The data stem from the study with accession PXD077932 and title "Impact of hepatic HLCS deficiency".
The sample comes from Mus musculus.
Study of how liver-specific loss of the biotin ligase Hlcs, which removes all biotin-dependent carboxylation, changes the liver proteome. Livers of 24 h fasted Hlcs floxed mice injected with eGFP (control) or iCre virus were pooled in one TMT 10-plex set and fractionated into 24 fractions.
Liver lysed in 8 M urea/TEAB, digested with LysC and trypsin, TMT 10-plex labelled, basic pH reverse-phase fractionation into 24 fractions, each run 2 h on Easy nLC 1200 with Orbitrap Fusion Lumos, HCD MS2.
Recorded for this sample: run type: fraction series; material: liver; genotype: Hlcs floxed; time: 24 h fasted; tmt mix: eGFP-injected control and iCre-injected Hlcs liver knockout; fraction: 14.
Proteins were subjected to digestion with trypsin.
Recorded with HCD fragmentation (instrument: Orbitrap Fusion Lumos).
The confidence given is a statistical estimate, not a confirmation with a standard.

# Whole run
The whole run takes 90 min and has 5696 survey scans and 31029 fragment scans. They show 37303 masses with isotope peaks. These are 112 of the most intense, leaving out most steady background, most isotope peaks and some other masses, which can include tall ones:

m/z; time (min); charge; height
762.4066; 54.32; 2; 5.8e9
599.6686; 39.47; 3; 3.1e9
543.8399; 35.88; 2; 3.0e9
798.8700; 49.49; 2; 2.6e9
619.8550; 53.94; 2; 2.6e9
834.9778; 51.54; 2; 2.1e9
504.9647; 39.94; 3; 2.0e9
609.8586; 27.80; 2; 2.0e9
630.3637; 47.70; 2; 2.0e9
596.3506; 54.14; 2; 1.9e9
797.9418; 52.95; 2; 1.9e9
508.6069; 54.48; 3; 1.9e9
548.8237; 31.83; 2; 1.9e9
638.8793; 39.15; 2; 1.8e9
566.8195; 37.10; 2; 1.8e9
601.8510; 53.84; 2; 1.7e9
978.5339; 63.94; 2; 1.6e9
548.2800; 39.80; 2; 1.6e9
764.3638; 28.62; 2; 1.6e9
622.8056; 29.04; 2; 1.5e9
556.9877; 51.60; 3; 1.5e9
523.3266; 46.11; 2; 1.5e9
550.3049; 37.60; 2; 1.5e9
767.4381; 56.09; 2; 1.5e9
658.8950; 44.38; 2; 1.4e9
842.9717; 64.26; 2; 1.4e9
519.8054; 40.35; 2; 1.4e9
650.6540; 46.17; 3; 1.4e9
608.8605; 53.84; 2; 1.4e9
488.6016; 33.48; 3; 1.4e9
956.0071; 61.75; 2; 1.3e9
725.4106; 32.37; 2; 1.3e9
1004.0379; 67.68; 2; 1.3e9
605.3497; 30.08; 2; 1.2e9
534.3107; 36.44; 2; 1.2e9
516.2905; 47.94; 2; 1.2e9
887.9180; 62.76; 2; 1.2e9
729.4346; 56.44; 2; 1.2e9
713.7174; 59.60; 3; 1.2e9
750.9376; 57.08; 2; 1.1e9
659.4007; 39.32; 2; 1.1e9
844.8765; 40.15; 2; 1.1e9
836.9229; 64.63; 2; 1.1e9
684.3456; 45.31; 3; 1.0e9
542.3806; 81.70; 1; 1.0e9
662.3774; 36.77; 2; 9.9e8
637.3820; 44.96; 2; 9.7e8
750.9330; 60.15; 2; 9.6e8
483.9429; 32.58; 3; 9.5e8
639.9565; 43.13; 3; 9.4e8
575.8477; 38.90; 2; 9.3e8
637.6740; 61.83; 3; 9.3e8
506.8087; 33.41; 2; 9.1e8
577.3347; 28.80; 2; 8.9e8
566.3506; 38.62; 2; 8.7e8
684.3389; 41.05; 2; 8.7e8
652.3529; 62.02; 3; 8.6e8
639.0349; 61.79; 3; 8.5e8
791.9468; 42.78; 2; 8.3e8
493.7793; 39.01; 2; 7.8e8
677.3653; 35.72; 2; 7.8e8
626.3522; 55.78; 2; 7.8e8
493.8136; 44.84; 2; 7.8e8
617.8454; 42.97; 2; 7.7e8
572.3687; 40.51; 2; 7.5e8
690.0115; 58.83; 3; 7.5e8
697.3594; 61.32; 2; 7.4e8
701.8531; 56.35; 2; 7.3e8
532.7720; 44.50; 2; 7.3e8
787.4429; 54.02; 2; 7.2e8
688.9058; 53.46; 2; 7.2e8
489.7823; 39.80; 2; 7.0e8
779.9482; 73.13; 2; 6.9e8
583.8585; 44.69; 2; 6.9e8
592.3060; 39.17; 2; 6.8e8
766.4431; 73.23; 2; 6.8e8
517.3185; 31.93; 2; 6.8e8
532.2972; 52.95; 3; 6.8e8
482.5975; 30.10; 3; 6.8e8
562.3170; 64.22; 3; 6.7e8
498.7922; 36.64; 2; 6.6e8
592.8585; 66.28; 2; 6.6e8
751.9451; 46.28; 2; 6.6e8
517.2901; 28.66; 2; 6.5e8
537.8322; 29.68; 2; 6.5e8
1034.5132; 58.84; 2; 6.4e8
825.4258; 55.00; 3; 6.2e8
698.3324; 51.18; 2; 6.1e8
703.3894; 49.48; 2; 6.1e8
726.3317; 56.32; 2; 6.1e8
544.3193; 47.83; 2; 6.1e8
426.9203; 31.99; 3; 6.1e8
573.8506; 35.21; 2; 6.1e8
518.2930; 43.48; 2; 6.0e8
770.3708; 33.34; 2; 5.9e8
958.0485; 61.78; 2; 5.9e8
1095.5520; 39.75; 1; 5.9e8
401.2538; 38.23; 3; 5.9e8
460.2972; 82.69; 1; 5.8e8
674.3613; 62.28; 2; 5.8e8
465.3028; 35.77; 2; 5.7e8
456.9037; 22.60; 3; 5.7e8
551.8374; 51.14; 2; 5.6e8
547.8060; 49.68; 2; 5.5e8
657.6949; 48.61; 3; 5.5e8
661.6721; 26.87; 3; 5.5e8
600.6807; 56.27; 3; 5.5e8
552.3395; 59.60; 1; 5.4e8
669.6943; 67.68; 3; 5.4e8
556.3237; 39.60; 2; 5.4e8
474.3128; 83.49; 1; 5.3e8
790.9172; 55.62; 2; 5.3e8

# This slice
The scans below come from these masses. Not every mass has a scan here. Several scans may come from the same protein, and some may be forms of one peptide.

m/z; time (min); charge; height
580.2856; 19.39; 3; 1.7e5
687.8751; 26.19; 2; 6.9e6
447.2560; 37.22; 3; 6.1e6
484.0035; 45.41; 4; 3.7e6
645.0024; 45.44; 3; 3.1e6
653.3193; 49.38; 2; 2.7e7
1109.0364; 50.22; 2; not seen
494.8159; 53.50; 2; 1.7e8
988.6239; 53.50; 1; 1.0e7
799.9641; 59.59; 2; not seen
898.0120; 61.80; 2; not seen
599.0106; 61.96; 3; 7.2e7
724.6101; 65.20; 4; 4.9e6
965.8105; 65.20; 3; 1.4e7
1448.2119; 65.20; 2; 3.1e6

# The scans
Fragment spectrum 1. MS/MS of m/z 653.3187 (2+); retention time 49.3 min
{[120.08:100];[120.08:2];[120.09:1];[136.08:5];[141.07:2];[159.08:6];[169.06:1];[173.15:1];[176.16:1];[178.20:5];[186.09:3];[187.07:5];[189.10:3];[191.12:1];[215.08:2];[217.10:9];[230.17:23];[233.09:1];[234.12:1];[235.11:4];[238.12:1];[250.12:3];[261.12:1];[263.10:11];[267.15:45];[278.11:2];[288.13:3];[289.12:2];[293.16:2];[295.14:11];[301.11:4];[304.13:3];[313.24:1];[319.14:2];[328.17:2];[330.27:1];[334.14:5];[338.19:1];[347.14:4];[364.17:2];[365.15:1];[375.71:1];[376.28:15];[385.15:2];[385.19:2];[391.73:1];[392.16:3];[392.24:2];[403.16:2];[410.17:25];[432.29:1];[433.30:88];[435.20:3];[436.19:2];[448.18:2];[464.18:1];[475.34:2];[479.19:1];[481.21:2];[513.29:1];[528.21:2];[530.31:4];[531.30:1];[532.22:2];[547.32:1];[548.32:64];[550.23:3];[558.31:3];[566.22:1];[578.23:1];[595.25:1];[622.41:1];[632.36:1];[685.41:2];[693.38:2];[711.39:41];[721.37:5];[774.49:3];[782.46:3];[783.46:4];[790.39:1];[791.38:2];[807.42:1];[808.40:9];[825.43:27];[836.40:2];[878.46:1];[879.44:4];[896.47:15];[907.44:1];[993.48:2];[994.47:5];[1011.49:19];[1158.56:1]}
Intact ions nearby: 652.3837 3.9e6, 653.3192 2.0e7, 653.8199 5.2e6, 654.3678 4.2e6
Matched peaks: imm. F 120.08 | imm. Y 136.08 | int(DA-CO) 159.08 | int(AN) 186.09 | int(DA) 187.07 | cleaved tag 230.17 | int(FD-CO) 235.11 | int(NY-CO) 250.12 | int(FD) 263.10 | a2 267.15 | int(NY) 278.11 | b2 295.14 | int(DAN) 301.11 | int(FDA) 334.14 | y1 376.28 | b3-H2O 392.16 | b3 410.17 | y2 433.30 | int(FDAN) 448.18 | int(DANY) 464.18 | b4 481.21 | y3-H2O 530.31 | y3-NH3 531.30 | y3 548.32 | b5-NH3 578.23 | b5 595.25 | y4-H2O 693.38 | y4 711.39 | y5-H2O 807.42 | y5-NH3 808.40 | y5 825.43 | y6-H2O 878.46 | y6-NH3 879.44 | y6 896.47 | y7-H2O 993.48 | y7-NH3 994.47 | y7 1011.49 | y8 1158.56
Top candidate: FFDANYDGK(+229.16)
Posterior probability: 99%
From: Microtubule-associated protein RP/EB family member 1 (Mapre1, Q61166) (or a close relative)

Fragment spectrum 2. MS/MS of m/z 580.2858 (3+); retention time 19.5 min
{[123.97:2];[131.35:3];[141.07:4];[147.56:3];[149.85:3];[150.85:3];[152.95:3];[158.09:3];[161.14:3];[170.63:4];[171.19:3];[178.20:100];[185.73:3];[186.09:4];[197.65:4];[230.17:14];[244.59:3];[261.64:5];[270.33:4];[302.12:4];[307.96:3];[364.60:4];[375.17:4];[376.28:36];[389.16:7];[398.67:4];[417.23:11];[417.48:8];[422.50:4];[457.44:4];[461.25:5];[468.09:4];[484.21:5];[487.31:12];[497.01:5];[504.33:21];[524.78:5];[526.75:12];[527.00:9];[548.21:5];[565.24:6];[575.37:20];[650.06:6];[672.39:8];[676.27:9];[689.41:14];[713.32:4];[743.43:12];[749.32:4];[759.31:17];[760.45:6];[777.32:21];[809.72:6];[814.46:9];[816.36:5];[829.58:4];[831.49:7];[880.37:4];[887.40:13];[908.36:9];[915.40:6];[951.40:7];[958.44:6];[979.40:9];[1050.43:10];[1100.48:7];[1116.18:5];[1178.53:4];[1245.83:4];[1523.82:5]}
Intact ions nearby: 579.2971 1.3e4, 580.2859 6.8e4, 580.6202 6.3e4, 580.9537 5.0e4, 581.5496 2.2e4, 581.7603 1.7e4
Matched peaks: cleaved tag 230.17 | int(TMAA) 375.17 | y1 376.28 | b6++ 389.16 | b4-CH4SO 484.21 | y2-NH3 487.31 | y2 504.33 | b4 548.21 | y3 575.37 | y4-NH3 672.39 | b5 676.27 | y4 689.41 | b6-CH4SO 713.32 | y5-NH3 743.43 | a6 749.32 | b6-H2O 759.31 | y5 760.45 | b6 777.32 | y6-NH3 814.46 | y6 831.49 | a7 880.37 | b7 908.36 | b8-CH4SO 915.40 | a8 951.40 | b8 979.40 | b9 1050.43 | b10-CH4SO 1100.48
Top candidate: REM(+15.99)DQTMAANAQK(+229.16)
Posterior probability: 99%
From: UMP-CMP kinase (Cmpk1, Q9DBP5)

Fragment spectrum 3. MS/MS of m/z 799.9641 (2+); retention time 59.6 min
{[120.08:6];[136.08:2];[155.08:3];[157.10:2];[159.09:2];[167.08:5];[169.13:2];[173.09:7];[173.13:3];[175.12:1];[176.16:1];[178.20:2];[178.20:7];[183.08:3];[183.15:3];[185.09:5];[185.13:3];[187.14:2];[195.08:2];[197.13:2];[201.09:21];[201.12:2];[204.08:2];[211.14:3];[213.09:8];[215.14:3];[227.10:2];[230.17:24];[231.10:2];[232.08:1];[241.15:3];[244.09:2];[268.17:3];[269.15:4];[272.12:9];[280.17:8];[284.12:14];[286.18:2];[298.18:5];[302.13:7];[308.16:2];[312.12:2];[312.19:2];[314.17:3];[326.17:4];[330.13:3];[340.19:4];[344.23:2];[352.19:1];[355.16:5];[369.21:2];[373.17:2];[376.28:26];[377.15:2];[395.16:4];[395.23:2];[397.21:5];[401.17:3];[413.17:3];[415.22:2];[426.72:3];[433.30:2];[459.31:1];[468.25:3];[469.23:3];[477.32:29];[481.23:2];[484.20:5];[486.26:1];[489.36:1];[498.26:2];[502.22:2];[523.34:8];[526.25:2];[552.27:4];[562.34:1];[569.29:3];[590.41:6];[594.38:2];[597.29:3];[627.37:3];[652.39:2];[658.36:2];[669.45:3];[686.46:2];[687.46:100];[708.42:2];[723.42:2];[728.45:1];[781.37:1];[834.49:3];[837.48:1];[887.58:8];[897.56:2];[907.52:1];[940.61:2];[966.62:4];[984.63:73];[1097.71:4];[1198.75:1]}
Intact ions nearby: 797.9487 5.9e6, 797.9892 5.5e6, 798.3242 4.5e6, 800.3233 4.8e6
Matched peaks: int(PS-CO) 157.10 | int(PS-H2O) 167.08 | a2 173.09 | int(SL-CO) 173.13 | b2-H2O 183.08 | int(LP-CO) 183.15 | int(PS) 185.09 | int(TL-CO) 187.14 | int(TL-H2O) 197.13 | b2 201.09 | int(SL) 201.12 | int(LP) 211.14 | int(ET-H2O) 213.09 | int(TL) 215.14 | cleaved tag 230.17 | int(ET) 231.10 | b3 272.12 | int(LPS-H2O) 280.17 | int(AET-H2O) 284.12 | int(LPS) 298.18 | int(AET) 302.13 | int(EAE-H2O) 312.12 | int(TLP) 312.19 | int(EAE) 330.13 | a4 373.17 | y1 376.28 | int(PSLP) 395.23 | b4 401.17 | int(AETL) 415.22 | y2-H2O 459.31 | y2 477.32 | b5-H2O 484.20 | b5 502.22 | y3 590.41 | b6-H2O 597.29 | y4-H2O 669.45 | y4 687.46 | b8-H2O 781.37 | y6 887.58 | y7-H2O 966.62 | y7 984.63 | y8 1097.71 | y9 1198.75
Top candidate: AEAETLPSLPITK(+229.16)
Posterior probability: 99%
From: Bifunctional 3'-phosphoadenosine 5'-phosphosulfate synthase 2 (Papss2, O88428)

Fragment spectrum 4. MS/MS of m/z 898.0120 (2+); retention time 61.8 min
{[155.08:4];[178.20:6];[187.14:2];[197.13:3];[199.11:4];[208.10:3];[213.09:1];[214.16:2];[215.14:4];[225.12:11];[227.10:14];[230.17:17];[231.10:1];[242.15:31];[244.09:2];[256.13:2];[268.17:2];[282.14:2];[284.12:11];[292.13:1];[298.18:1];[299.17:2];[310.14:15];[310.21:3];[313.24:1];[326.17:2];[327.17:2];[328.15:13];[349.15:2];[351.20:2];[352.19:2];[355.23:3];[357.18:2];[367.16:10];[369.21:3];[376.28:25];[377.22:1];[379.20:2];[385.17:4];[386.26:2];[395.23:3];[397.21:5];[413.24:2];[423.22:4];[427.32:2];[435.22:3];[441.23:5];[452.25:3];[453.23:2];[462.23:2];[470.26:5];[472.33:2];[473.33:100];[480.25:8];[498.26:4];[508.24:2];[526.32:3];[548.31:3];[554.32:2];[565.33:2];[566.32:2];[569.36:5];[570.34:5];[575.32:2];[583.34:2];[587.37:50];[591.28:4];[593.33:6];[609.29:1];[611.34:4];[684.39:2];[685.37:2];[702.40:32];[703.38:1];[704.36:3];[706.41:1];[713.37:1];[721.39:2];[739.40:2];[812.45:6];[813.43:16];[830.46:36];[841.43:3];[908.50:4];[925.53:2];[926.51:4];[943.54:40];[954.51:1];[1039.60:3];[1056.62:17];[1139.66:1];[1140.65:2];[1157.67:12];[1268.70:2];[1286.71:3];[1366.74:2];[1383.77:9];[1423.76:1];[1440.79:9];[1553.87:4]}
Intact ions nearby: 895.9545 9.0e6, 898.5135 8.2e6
Matched peaks: int(GP) 155.08 | int(TL-CO) 187.14 | int(TL-H2O) 197.13 | int(PE-CO) 199.11 | int(ET-H2O) 213.09 | a2 214.16 | int(TL) 215.14 | b2-NH3 225.12 | int(PE) 227.10 | cleaved tag 230.17 | int(ET) 231.10 | b2 242.15 | int(QD) 244.09 | int(LGP) 268.17 | int(GPE) 284.12 | int(QLG) 299.17 | int(PET-H2O) 310.14 | int(PET) 328.15 | b3 355.23 | int(LQD) 357.18 | y1 376.28 | int(GPET) 385.17 | b4-NH3 395.23 | int(LGPE) 397.21 | int(PETL) 441.23 | int(LLQD) 470.26 | y2 473.33 | int(PETLL) 554.32 | y3-H2O 569.36 | y3-NH3 570.34 | y3 587.37 | y4-H2O 684.39 | y4-NH3 685.37 | y4 702.40 | b7-H2O 721.39 | b7 739.40 | y5-H2O 812.45 | y5-NH3 813.43 | y5 830.46 | y6-H2O 925.53 | y6-NH3 926.51 | y6 943.54 | y7-NH3 1039.60 | y7 1056.62 | y8-H2O 1139.66 | y8-NH3 1140.65 | y8 1157.67 | y9-H2O 1268.70 | y9 1286.71 | y10-NH3 1366.74 | y10 1383.77 | y11-NH3 1423.76 | y11 1440.79 | y12 1553.87
Top candidate: LQLGPETLLQDNPK(+229.16)
Posterior probability: 99%
From: Alpha-methylacyl-CoA racemase (Amacr, O09174)

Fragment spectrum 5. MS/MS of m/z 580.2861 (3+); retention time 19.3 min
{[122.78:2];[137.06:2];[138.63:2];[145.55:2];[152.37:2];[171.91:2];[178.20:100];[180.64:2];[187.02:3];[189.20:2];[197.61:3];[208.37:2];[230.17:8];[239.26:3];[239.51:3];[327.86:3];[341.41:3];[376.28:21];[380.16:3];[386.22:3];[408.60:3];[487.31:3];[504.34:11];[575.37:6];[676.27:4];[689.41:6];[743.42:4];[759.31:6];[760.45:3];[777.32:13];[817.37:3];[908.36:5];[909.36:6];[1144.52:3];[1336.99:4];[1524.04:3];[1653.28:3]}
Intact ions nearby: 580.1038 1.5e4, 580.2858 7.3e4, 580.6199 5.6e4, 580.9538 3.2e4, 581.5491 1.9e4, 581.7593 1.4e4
Same precursor as scan 2 and at about the same time. The peaks in common include that scan's b5, b6, b7, y1, y2, y3, y4 and y5.
Matched peaks: cleaved tag 230.17 | y1 376.28 | b6-H2O++ 380.16 | y2-NH3 487.31 | y2 504.34 | y3 575.37 | b5 676.27 | y4 689.41 | y5-NH3 743.42 | b6-H2O 759.31 | y5 760.45 | b6 777.32 | b7 908.36 | b7 M+1 909.36
Top candidate: REM(+15.99)DQTMAANAQK(+229.16)
Posterior probability: 99%
From: UMP-CMP kinase (Cmpk1, Q9DBP5)

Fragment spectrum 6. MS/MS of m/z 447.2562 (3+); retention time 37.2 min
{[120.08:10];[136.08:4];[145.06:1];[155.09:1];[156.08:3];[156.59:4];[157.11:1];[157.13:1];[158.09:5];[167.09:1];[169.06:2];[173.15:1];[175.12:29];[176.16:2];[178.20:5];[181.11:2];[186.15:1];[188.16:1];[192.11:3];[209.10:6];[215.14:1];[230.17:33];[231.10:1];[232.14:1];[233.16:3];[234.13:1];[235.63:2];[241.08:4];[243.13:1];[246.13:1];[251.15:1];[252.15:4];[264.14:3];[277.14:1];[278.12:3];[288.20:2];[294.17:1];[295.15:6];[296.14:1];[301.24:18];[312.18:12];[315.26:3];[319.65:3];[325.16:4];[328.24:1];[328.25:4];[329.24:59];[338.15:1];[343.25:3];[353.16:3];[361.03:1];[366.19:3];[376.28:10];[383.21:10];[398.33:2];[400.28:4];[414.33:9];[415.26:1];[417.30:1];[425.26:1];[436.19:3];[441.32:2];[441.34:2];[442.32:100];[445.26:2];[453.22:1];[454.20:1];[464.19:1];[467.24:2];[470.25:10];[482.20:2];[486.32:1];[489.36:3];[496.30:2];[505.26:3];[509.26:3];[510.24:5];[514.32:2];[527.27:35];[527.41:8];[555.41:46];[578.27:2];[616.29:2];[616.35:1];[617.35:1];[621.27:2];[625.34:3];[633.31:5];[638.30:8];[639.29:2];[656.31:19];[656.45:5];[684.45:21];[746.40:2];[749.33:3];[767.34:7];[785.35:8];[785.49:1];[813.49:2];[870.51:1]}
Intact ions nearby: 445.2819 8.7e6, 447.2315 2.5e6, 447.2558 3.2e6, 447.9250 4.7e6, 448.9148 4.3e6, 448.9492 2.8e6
Matched peaks: int(GS) 145.06 | y2++ 156.59 | y1-H2O 157.11 | y1-NH3 158.09 | y1 175.12 | int(AH-CO) 181.11 | y3++ 192.11 | int(AH) 209.10 | int(LE-CO) 215.14 | cleaved tag 230.17 | y4++ 235.63 | int(LE) 243.13 | y5++ 264.14 | int(SAH-H2O) 278.12 | y2-H2O 294.17 | y2-NH3 295.15 | int(SAH) 296.14 | a1 301.24 | y2 312.18 | y6-H2O++ 319.65 | b1 329.24 | int(GSAH) 353.16 | y3-NH3 366.19 | y3 383.21 | a2 414.33 | b2 442.32 | y4-NH3 453.22 | y4 470.25 | y5-H2O 509.26 | y5-NH3 510.24 | y5 527.27 | a3 527.41 | b3 555.41 | y6-H2O 638.30 | y6-NH3 639.29 | y6 656.31 | a4 656.45 | b4 684.45 | y7-H2O 767.34 | y7 785.35 | a5 785.49 | b5 813.49 | b6 870.51
Top candidate: (+229.16)-VLLEEGSAHR
Posterior probability: 99%
From: Ubiquitin-like protein 4A (Ubl4a, P21126)

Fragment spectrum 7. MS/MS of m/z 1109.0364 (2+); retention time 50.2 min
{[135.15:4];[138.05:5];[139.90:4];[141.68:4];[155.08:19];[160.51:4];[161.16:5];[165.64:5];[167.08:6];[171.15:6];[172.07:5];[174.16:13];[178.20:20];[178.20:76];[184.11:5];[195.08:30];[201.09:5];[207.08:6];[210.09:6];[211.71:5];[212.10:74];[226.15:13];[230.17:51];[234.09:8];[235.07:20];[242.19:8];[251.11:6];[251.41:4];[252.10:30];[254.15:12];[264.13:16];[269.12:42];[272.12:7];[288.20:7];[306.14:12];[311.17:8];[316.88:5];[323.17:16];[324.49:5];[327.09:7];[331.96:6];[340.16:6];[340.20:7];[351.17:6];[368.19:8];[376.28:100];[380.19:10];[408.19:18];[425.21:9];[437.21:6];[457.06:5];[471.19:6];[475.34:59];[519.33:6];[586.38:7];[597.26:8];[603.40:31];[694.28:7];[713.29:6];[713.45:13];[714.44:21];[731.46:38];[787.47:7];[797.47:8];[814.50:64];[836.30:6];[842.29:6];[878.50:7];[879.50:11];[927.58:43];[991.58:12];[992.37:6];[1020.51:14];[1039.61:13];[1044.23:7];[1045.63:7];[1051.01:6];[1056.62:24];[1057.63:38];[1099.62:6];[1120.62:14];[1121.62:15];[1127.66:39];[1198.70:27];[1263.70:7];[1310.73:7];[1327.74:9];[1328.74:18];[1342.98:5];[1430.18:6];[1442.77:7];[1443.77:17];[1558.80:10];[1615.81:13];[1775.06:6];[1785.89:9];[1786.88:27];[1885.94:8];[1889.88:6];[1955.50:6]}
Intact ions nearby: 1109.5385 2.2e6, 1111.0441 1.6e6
Matched peaks: a2 184.11 | b2-NH3 195.08 | b2 212.10 | cleaved tag 230.17 | b3-H2O 251.11 | b3-NH3 252.10 | int(PGV) 254.15 | b3 269.12 | int(EAA) 272.12 | int(PGVG) 311.17 | a4 340.20 | b4-NH3 351.17 | b4 368.19 | y1 376.28 | b5-NH3 408.19 | b5 425.21 | y2 475.34 | y3-NH3 586.38 | y3 603.40 | b8-NH3 694.28 | y4-H2O 713.45 | y4-NH3 714.44 | y4 731.46 | y5-CH4SO 814.50 | y5 878.50 | y6-CH4SO 927.58 | y6 991.58 | y7-CH4SO 1056.62 | y7 1120.62 | y7 M+1 1121.62 | y8-CH4SO 1127.66 | y9-CH4SO 1198.70 | y10-CH4SO 1327.74 | y11-CH4SO 1442.77 | y15-CH4SO 1785.89
Top candidate: NPGVGNGDDEAAELM(+15.99)QQVK(+229.16)
Posterior probability: 99%
From: Microtubule-associated protein RP/EB family member 1 (Mapre1, Q61166)

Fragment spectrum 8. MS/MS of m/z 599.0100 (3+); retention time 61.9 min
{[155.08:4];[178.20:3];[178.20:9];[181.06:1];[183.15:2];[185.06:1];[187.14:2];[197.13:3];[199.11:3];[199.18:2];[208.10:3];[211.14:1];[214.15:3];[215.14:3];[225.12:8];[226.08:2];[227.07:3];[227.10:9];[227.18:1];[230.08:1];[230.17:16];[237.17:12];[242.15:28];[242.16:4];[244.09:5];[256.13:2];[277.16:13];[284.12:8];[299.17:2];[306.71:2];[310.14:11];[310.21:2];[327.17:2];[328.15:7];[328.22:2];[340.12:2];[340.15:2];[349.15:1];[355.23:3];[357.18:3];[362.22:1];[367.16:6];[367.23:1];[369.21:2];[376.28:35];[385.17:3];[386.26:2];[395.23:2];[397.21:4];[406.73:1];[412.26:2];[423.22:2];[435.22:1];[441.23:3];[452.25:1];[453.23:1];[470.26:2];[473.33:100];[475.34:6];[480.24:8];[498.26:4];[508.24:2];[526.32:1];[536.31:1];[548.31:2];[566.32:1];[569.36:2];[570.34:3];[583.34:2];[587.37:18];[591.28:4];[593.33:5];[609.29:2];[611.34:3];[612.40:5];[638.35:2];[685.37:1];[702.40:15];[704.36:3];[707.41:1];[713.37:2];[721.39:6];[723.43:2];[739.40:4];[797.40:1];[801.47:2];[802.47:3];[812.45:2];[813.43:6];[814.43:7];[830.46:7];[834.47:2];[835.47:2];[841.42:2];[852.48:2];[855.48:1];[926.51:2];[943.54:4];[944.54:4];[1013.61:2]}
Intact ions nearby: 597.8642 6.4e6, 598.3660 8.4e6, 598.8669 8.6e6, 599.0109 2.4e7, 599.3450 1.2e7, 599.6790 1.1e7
The same neutral mass as scan 4, in a different charge state and at about the same time. The peaks in common include scan 4's b3, b7, y1, y2, y3, y4, y5 and y6.
Matched peaks: int(GP) 155.08 | int(TL-CO) 187.14 | int(TL-H2O) 197.13 | int(PE-CO) 199.11 | int(LL-CO) 199.18 | a2 214.15 | int(TL) 215.14 | b2-NH3 225.12 | int(PE) 227.10 | int(LL) 227.18 | int(DN) 230.08 | cleaved tag 230.17 | y2++ 237.17 | b2 242.15 | int(QD) 244.09 | int(GPE) 284.12 | int(QLG) 299.17 | int(PET-H2O) 310.14 | int(TLL-H2O) 310.21 | int(PET) 328.15 | int(TLL) 328.22 | b3 355.23 | int(LQD) 357.18 | y1 376.28 | int(GPET) 385.17 | b4-NH3 395.23 | int(LGPE) 397.21 | y5-H2O++ 406.73 | b4 412.26 | int(PETL) 441.23 | int(LLQD) 470.26 | y2 473.33 | y3-H2O 569.36 | y3-NH3 570.34 | y3 587.37 | parent-NH3+++ 593.33 | b6 638.35 | y4-NH3 685.37 | y4 702.40 | b7-H2O 721.39 | b7 739.40 | y5-H2O 812.45 | y5-NH3 813.43 | y5 830.46 | b8-H2O 834.47 | b8-H2O M+1 835.47 | b8 852.48 | y6-NH3 926.51 | y6 943.54 | y6 M+1 944.54
Top candidate: LQLGPETLLQDNPK(+229.16)
Posterior probability: 99%
From: Alpha-methylacyl-CoA racemase (Amacr, O09174)

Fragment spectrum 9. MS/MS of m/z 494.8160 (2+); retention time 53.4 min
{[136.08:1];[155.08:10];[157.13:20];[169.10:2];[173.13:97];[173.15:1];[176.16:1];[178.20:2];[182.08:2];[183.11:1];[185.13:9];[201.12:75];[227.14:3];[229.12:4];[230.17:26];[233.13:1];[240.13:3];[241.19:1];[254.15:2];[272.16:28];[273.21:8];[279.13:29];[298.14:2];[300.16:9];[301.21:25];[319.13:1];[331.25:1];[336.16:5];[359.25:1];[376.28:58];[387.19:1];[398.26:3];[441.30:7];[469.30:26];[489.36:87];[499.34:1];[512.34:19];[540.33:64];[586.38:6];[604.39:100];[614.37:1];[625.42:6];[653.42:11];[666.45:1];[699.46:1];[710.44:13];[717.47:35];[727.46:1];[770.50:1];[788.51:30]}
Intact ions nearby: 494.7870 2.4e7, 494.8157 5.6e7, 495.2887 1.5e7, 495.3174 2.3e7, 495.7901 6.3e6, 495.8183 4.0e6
Matched peaks: int(LA-CO) 157.13 | a2 173.13 | b2-H2O 183.11 | int(LA) 185.13 | b2 201.12 | int(LD) 229.12 | cleaved tag 230.17 | b3-H2O 254.15 | b3 272.16 | int(ALD) 300.16 | y1-NH3 359.25 | y1 376.28 | y2 489.36 | y3-H2O 586.38 | y3 604.39 | y4-H2O 699.46 | y4 717.47 | y5-H2O 770.50 | y5 788.51
Top candidate: SLALDLK(+229.16)
Posterior probability: 99%
From: Alpha-methylacyl-CoA racemase (Amacr, O09174) (or a close relative)

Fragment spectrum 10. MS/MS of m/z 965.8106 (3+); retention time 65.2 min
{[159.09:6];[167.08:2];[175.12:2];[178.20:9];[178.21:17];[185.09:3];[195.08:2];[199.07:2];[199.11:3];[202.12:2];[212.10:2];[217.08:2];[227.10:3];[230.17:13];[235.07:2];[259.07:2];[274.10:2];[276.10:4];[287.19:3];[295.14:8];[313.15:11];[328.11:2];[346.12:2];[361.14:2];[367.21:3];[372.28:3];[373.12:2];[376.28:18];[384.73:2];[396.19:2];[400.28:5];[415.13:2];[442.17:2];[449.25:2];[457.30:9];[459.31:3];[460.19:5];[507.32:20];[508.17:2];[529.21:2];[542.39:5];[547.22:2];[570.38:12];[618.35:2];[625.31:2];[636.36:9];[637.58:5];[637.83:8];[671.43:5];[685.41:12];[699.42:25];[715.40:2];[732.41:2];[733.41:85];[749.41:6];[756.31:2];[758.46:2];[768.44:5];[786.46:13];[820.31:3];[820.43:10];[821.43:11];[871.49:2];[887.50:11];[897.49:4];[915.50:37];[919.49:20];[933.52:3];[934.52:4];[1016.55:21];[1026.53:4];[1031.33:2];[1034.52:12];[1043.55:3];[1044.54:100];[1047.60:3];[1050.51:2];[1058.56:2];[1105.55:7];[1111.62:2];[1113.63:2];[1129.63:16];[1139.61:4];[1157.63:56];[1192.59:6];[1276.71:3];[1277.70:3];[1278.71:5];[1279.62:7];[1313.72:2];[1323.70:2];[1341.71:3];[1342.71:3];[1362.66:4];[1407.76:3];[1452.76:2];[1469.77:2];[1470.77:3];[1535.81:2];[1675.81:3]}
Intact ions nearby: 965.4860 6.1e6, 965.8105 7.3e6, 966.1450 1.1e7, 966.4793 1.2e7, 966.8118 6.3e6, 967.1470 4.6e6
Matched peaks: imm. W 159.09 | int(PS-H2O) 167.08 | int(PS) 185.09 | int(ES-H2O) 199.07 | int(PE-CO) 199.11 | int(ES) 217.08 | int(PE) 227.10 | cleaved tag 230.17 | int(M(+15.99)S) 235.07 | int(SAD) 274.10 | int(QM(+15.99)) 276.10 | b1 287.19 | int(PSQ-H2O) 295.14 | int(PSQ) 313.15 | int(ESE-H2O) 328.11 | int(ESE) 346.12 | int(SSAD) 361.14 | y4++ 367.21 | a2 372.28 | y1 376.28 | b2 400.28 | b3 457.30 | int(PSQM(+15.99)) 460.19 | y2 507.32 | a4 542.39 | int(PSQM(+15.99)S) 547.22 | b4 570.38 | y3-H2O 618.35 | y3 636.36 | a5 671.43 | b5 699.42 | y4-H2O 715.40 | y4 733.41 | a6 758.46 | b6-H2O 768.44 | b6 786.46 | a7 887.50 | b7-H2O 897.49 | b7 915.50 | y5 919.49 | a8 1016.55 | b8-H2O 1026.53 | y6 1034.52 | b8 1044.54 | y7 1105.55 | a9 1129.63 | b9-H2O 1139.61 | b9 1157.63 | y8 1192.59 | y9 1279.62 | a11 1313.72 | b11-H2O 1323.70 | b11 1341.71 | b11 M+1 1342.71 | y10-CH4SO 1362.66 | b12 1469.77 | b12 M+1 1470.77
Top candidate: (+229.16)-GLGLESEELPSQM(+15.99)SSADWPEMK(+229.16)
Posterior probability: 99%
From: Alpha-methylacyl-CoA racemase (Amacr, O09174)

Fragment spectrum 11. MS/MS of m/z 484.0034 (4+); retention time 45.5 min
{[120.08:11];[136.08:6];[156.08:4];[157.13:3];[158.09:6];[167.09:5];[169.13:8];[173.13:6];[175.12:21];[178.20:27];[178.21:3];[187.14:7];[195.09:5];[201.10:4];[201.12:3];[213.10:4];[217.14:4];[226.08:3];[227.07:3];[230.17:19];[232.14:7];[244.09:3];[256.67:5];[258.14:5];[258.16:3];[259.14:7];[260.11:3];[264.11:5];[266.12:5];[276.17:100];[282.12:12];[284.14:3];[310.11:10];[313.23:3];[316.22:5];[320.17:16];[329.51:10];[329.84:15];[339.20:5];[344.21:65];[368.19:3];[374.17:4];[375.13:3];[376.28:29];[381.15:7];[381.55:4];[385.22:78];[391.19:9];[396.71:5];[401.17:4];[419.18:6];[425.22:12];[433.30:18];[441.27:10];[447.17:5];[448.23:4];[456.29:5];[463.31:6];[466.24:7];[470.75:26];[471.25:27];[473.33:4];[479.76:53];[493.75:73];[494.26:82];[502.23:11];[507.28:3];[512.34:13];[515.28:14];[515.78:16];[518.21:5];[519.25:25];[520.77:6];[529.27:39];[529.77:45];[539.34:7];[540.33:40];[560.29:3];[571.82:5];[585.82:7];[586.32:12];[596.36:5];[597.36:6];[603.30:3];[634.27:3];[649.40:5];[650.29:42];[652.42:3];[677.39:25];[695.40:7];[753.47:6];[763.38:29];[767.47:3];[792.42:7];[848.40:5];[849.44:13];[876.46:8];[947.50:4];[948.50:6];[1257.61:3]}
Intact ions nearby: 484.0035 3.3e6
Matched peaks: y1-NH3 158.09 | int(GH-CO) 167.09 | y1 175.12 | int(GH) 195.09 | cleaved tag 230.17 | int(QD) 244.09 | y2-H2O 258.16 | y2-NH3 259.14 | int(MQ) 260.11 | int(GHA) 266.12 | y2 276.17 | int(HN(+0.98)G) 310.11 | a1 316.22 | b7+++ 329.51 | b4++ 339.20 | b1 344.21 | y3-NH3 374.17 | int(MQD) 375.13 | int(N(+0.98)GHA) 381.15 | y3 391.19 | b5++ 396.71 | b6++ 425.22 | b2 441.27 | int(HN(+0.98)GH) 447.17 | b7++ 493.75 | b7++ M+1 494.26 | y4-NH3 502.23 | a3 512.34 | y4 519.25 | b8++ 529.27 | b8++ M+1 529.77 | b3 540.33 | b9++ 585.82 | a4 649.40 | y5 650.29 | b4 677.39 | y6 763.38 | b5 792.42 | b6 849.44 | y7 876.46 | y8 947.50
Top candidate: (+229.16)-NPVHN(+0.98)GHALLMQDTR
Posterior probability: 99%
From: Bifunctional 3'-phosphoadenosine 5'-phosphosulfate synthase 2 (Papss2, O88428)

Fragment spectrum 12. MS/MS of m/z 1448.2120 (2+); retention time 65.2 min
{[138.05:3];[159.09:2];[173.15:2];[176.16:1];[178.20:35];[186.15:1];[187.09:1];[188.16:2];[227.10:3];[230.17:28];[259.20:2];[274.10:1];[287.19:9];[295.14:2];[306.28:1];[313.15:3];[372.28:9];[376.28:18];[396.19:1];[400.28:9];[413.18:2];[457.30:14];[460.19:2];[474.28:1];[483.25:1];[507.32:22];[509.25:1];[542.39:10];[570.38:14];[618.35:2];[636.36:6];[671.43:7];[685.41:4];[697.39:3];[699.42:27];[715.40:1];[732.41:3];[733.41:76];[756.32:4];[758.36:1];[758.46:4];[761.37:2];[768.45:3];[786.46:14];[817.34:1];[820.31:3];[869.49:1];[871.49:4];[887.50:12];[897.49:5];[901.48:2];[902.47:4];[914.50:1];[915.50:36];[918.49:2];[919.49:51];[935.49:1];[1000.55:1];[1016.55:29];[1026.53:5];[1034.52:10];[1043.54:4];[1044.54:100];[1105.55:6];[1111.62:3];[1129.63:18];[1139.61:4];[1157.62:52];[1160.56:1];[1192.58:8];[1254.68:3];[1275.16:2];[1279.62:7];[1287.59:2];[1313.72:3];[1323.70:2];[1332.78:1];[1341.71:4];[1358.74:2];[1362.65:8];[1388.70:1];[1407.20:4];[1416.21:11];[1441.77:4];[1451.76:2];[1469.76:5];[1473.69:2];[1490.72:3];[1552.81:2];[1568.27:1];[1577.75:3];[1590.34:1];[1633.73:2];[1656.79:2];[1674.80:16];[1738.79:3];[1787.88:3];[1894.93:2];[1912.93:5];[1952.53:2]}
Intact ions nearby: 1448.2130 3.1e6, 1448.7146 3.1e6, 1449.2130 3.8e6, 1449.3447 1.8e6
Same neutral mass as scan 10, at another charge and at about the same time. Recurring here: that scan's y2, y3, y4, y5, y6, y7, y8 and y9.
Matched peaks: imm. W 159.09 | int(PE) 227.10 | cleaved tag 230.17 | a1 259.20 | int(SAD) 274.10 | b1 287.19 | int(PSQ-H2O) 295.14 | int(PSQ) 313.15 | a2 372.28 | y1 376.28 | b2 400.28 | int(WPE) 413.18 | b3 457.30 | int(PSQM(+15.99)) 460.19 | y2 507.32 | a4 542.39 | b4 570.38 | y3-H2O 618.35 | y3 636.36 | a5 671.43 | b5 699.42 | y4-H2O 715.40 | y4 733.41 | a6 758.46 | b6-H2O 768.45 | b6 786.46 | a7 887.50 | b7-H2O 897.49 | y5-H2O 901.48 | y5-NH3 902.47 | b7 915.50 | y5 919.49 | a8 1016.55 | b8-H2O 1026.53 | y6 1034.52 | b8 1044.54 | y7 1105.55 | a9 1129.63 | b9-H2O 1139.61 | b9 1157.62 | y8 1192.58 | b10 1254.68 | y9 1279.62 | a11 1313.72 | b11-H2O 1323.70 | b11 1341.71 | y10-CH4SO 1362.65 | parent-CH4SO++ 1416.21 | a12 1441.77 | b12-H2O 1451.76 | b12 1469.76 | y11-CH4SO 1490.72 | b13-CH4SO 1552.81 | y12-CH4SO 1577.75 | y13-CH4SO 1674.80 | y13 1738.79 | y14-CH4SO 1787.88 | b17-CH4SO 1912.93
Top candidate: (+229.16)-GLGLESEELPSQM(+15.99)SSADWPEMK(+229.16)
Posterior probability: 99%
From: Alpha-methylacyl-CoA racemase (Amacr, O09174)

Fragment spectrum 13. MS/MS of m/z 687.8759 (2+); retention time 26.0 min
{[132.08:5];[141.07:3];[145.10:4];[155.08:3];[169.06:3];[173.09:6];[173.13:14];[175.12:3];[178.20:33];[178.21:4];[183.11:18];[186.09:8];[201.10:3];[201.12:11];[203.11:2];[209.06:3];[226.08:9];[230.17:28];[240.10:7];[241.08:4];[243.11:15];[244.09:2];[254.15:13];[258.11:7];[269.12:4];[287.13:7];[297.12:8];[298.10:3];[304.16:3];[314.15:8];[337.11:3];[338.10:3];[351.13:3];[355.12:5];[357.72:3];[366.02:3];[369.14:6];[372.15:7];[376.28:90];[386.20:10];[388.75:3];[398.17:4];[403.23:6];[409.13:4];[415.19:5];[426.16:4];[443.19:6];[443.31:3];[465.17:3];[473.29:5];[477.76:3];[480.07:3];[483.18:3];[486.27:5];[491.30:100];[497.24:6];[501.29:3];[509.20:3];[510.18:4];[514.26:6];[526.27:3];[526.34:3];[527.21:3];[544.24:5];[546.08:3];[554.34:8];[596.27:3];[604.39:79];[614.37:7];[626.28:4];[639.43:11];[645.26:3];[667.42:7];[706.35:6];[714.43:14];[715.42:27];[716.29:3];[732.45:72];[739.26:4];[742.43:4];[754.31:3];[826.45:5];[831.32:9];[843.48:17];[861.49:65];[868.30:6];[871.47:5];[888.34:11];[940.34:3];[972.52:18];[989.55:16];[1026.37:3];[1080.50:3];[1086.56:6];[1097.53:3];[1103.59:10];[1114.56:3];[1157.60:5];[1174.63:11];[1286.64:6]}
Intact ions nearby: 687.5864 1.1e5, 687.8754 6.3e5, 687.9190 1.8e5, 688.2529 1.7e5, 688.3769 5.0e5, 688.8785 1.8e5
Matched peaks: int(TA-CO) 145.10 | int(TA-H2O) 155.08 | int(TA) 173.09 | a2 173.13 | b2-H2O 183.11 | int(AN) 186.09 | b2 201.12 | cleaved tag 230.17 | int(QE-H2O) 240.10 | int(NQ) 243.11 | b3-H2O 254.15 | int(QE) 258.11 | int(TAN-H2O) 269.12 | int(TAN) 287.13 | int(ANQ) 314.15 | int(NQE) 372.15 | y1 376.28 | b4 386.20 | int(TANQ) 415.19 | int(ANQE) 443.19 | y2-H2O 473.29 | y6-H2O++ 486.27 | y2 491.30 | b5-NH3 497.24 | b5 514.26 | y3 604.39 | b6-NH3 626.28 | y4-H2O 714.43 | y4-NH3 715.42 | y4 732.45 | y5-H2O 843.48 | y5 861.49 | y6-NH3 972.52 | y6 989.55 | y7-NH3 1086.56 | y7 1103.59 | y8-NH3 1157.60 | y8 1174.63
Top candidate: VTANQEQIDK(+229.16)
Posterior probability: 99%
From: X-ray repair cross-complementing protein 6 (Xrcc6, P23475)

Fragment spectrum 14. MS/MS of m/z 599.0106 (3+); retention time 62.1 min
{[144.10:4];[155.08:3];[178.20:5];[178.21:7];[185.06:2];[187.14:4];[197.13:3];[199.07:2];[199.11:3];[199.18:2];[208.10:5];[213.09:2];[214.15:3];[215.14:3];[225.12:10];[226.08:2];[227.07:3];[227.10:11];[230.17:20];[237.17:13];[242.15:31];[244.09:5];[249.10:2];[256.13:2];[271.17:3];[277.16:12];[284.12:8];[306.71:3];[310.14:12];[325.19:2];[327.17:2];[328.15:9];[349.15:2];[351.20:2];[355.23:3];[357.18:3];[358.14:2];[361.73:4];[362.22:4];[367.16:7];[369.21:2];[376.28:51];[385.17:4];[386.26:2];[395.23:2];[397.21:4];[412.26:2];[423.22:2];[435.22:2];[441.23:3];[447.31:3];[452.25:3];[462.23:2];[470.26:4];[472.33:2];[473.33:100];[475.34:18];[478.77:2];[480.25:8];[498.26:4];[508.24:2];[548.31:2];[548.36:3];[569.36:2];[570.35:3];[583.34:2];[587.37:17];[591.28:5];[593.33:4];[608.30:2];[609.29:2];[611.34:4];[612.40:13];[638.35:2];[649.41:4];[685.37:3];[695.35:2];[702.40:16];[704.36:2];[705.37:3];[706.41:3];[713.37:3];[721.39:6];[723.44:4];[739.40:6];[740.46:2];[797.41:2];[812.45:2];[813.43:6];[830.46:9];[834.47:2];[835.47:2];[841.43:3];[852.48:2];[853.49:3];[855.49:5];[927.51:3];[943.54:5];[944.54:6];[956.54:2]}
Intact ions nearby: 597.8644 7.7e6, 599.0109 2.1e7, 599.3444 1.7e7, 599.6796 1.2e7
Same neutral mass as scan 4, in a different charge state and at about the same time. Recurring here: that scan's b3, b7, y1, y2, y3, y4, y5 and y6.
Matched peaks: int(GP) 155.08 | int(TL-CO) 187.14 | int(TL-H2O) 197.13 | int(PE-CO) 199.11 | a2 214.15 | int(TL) 215.14 | b2-NH3 225.12 | int(PE) 227.10 | cleaved tag 230.17 | y2++ 237.17 | b2 242.15 | int(QD) 244.09 | int(GPE) 284.12 | int(PET-H2O) 310.14 | int(PET) 328.15 | b3 355.23 | int(LQD) 357.18 | int(QDN) 358.14 | y1 376.28 | int(GPET) 385.17 | b4-NH3 395.23 | int(LGPE) 397.21 | b4 412.26 | int(PETL) 441.23 | int(LLQD) 470.26 | y2 473.33 | y3-H2O 569.36 | y3-NH3 570.35 | y3 587.37 | parent-NH3+++ 593.33 | b6 638.35 | y4-NH3 685.37 | y4 702.40 | b7-H2O 721.39 | b7 739.40 | y5-H2O 812.45 | y5-NH3 813.43 | y5 830.46 | b8-H2O 834.47 | b8 852.48 | y6 943.54 | y6 M+1 944.54
Top candidate: LQLGPETLLQDNPK(+229.16)
Posterior probability: 99%
From: Alpha-methylacyl-CoA racemase (Amacr, O09174)

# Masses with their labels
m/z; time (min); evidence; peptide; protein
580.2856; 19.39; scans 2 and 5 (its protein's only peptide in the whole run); REM(+15.99)DQTMAANAQK(+229.16); Cmpk1 (rests on one peptide)
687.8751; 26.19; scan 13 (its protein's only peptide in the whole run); VTANQEQIDK(+229.16); Xrcc6 (rests on one peptide)
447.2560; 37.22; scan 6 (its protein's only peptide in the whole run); (+229.16)-VLLEEGSAHR; Ubl4a (rests on one peptide)
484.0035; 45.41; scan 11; (+229.16)-NPVHN(+0.98)GHALLMQDTR; Papss2
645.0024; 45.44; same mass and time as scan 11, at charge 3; (+229.16)-NPVHN(+0.98)GHALLMQDTR; Papss2
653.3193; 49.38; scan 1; FFDANYDGK(+229.16); Mapre1 (or a close relative)
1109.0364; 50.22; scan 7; NPGVGNGDDEAAELM(+15.99)QQVK(+229.16); Mapre1
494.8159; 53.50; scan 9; SLALDLK(+229.16); Amacr (or a close relative)
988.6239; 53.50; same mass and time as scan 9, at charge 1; SLALDLK(+229.16); Amacr (or a close relative)
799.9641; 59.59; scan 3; AEAETLPSLPITK(+229.16); Papss2
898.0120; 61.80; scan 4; LQLGPETLLQDNPK(+229.16); Amacr
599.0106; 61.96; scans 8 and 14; LQLGPETLLQDNPK(+229.16); Amacr
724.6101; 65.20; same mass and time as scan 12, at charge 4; (+229.16)-GLGLESEELPSQM(+15.99)SSADWPEMK(+229.16); Amacr
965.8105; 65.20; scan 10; (+229.16)-GLGLESEELPSQM(+15.99)SSADWPEMK(+229.16); Amacr
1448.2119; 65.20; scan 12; (+229.16)-GLGLESEELPSQM(+15.99)SSADWPEMK(+229.16); Amacr

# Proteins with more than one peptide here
- Scans 1 and 7: 2 peptides of Microtubule-associated protein RP/EB family member 1 (Mapre1, Q61166). These scans cover residues 114-122 and 183-201 of its 268 residues. 1 of the peptides could also come from a close relative.
- Scans 3 and 11: 2 peptides of Bifunctional 3'-phosphoadenosine 5'-phosphosulfate synthase 2 (Papss2, O88428). These scans cover residues 240-252 and 418-432 of its 621 residues.
- Scans 4, 8, 9, 10, 12 and 14: 3 peptides of Alpha-methylacyl-CoA racemase (Amacr, O09174). These scans cover residues 51-57, 87-100 and 246-267 of its 381 residues. 1 of the peptides could also come from a close relative.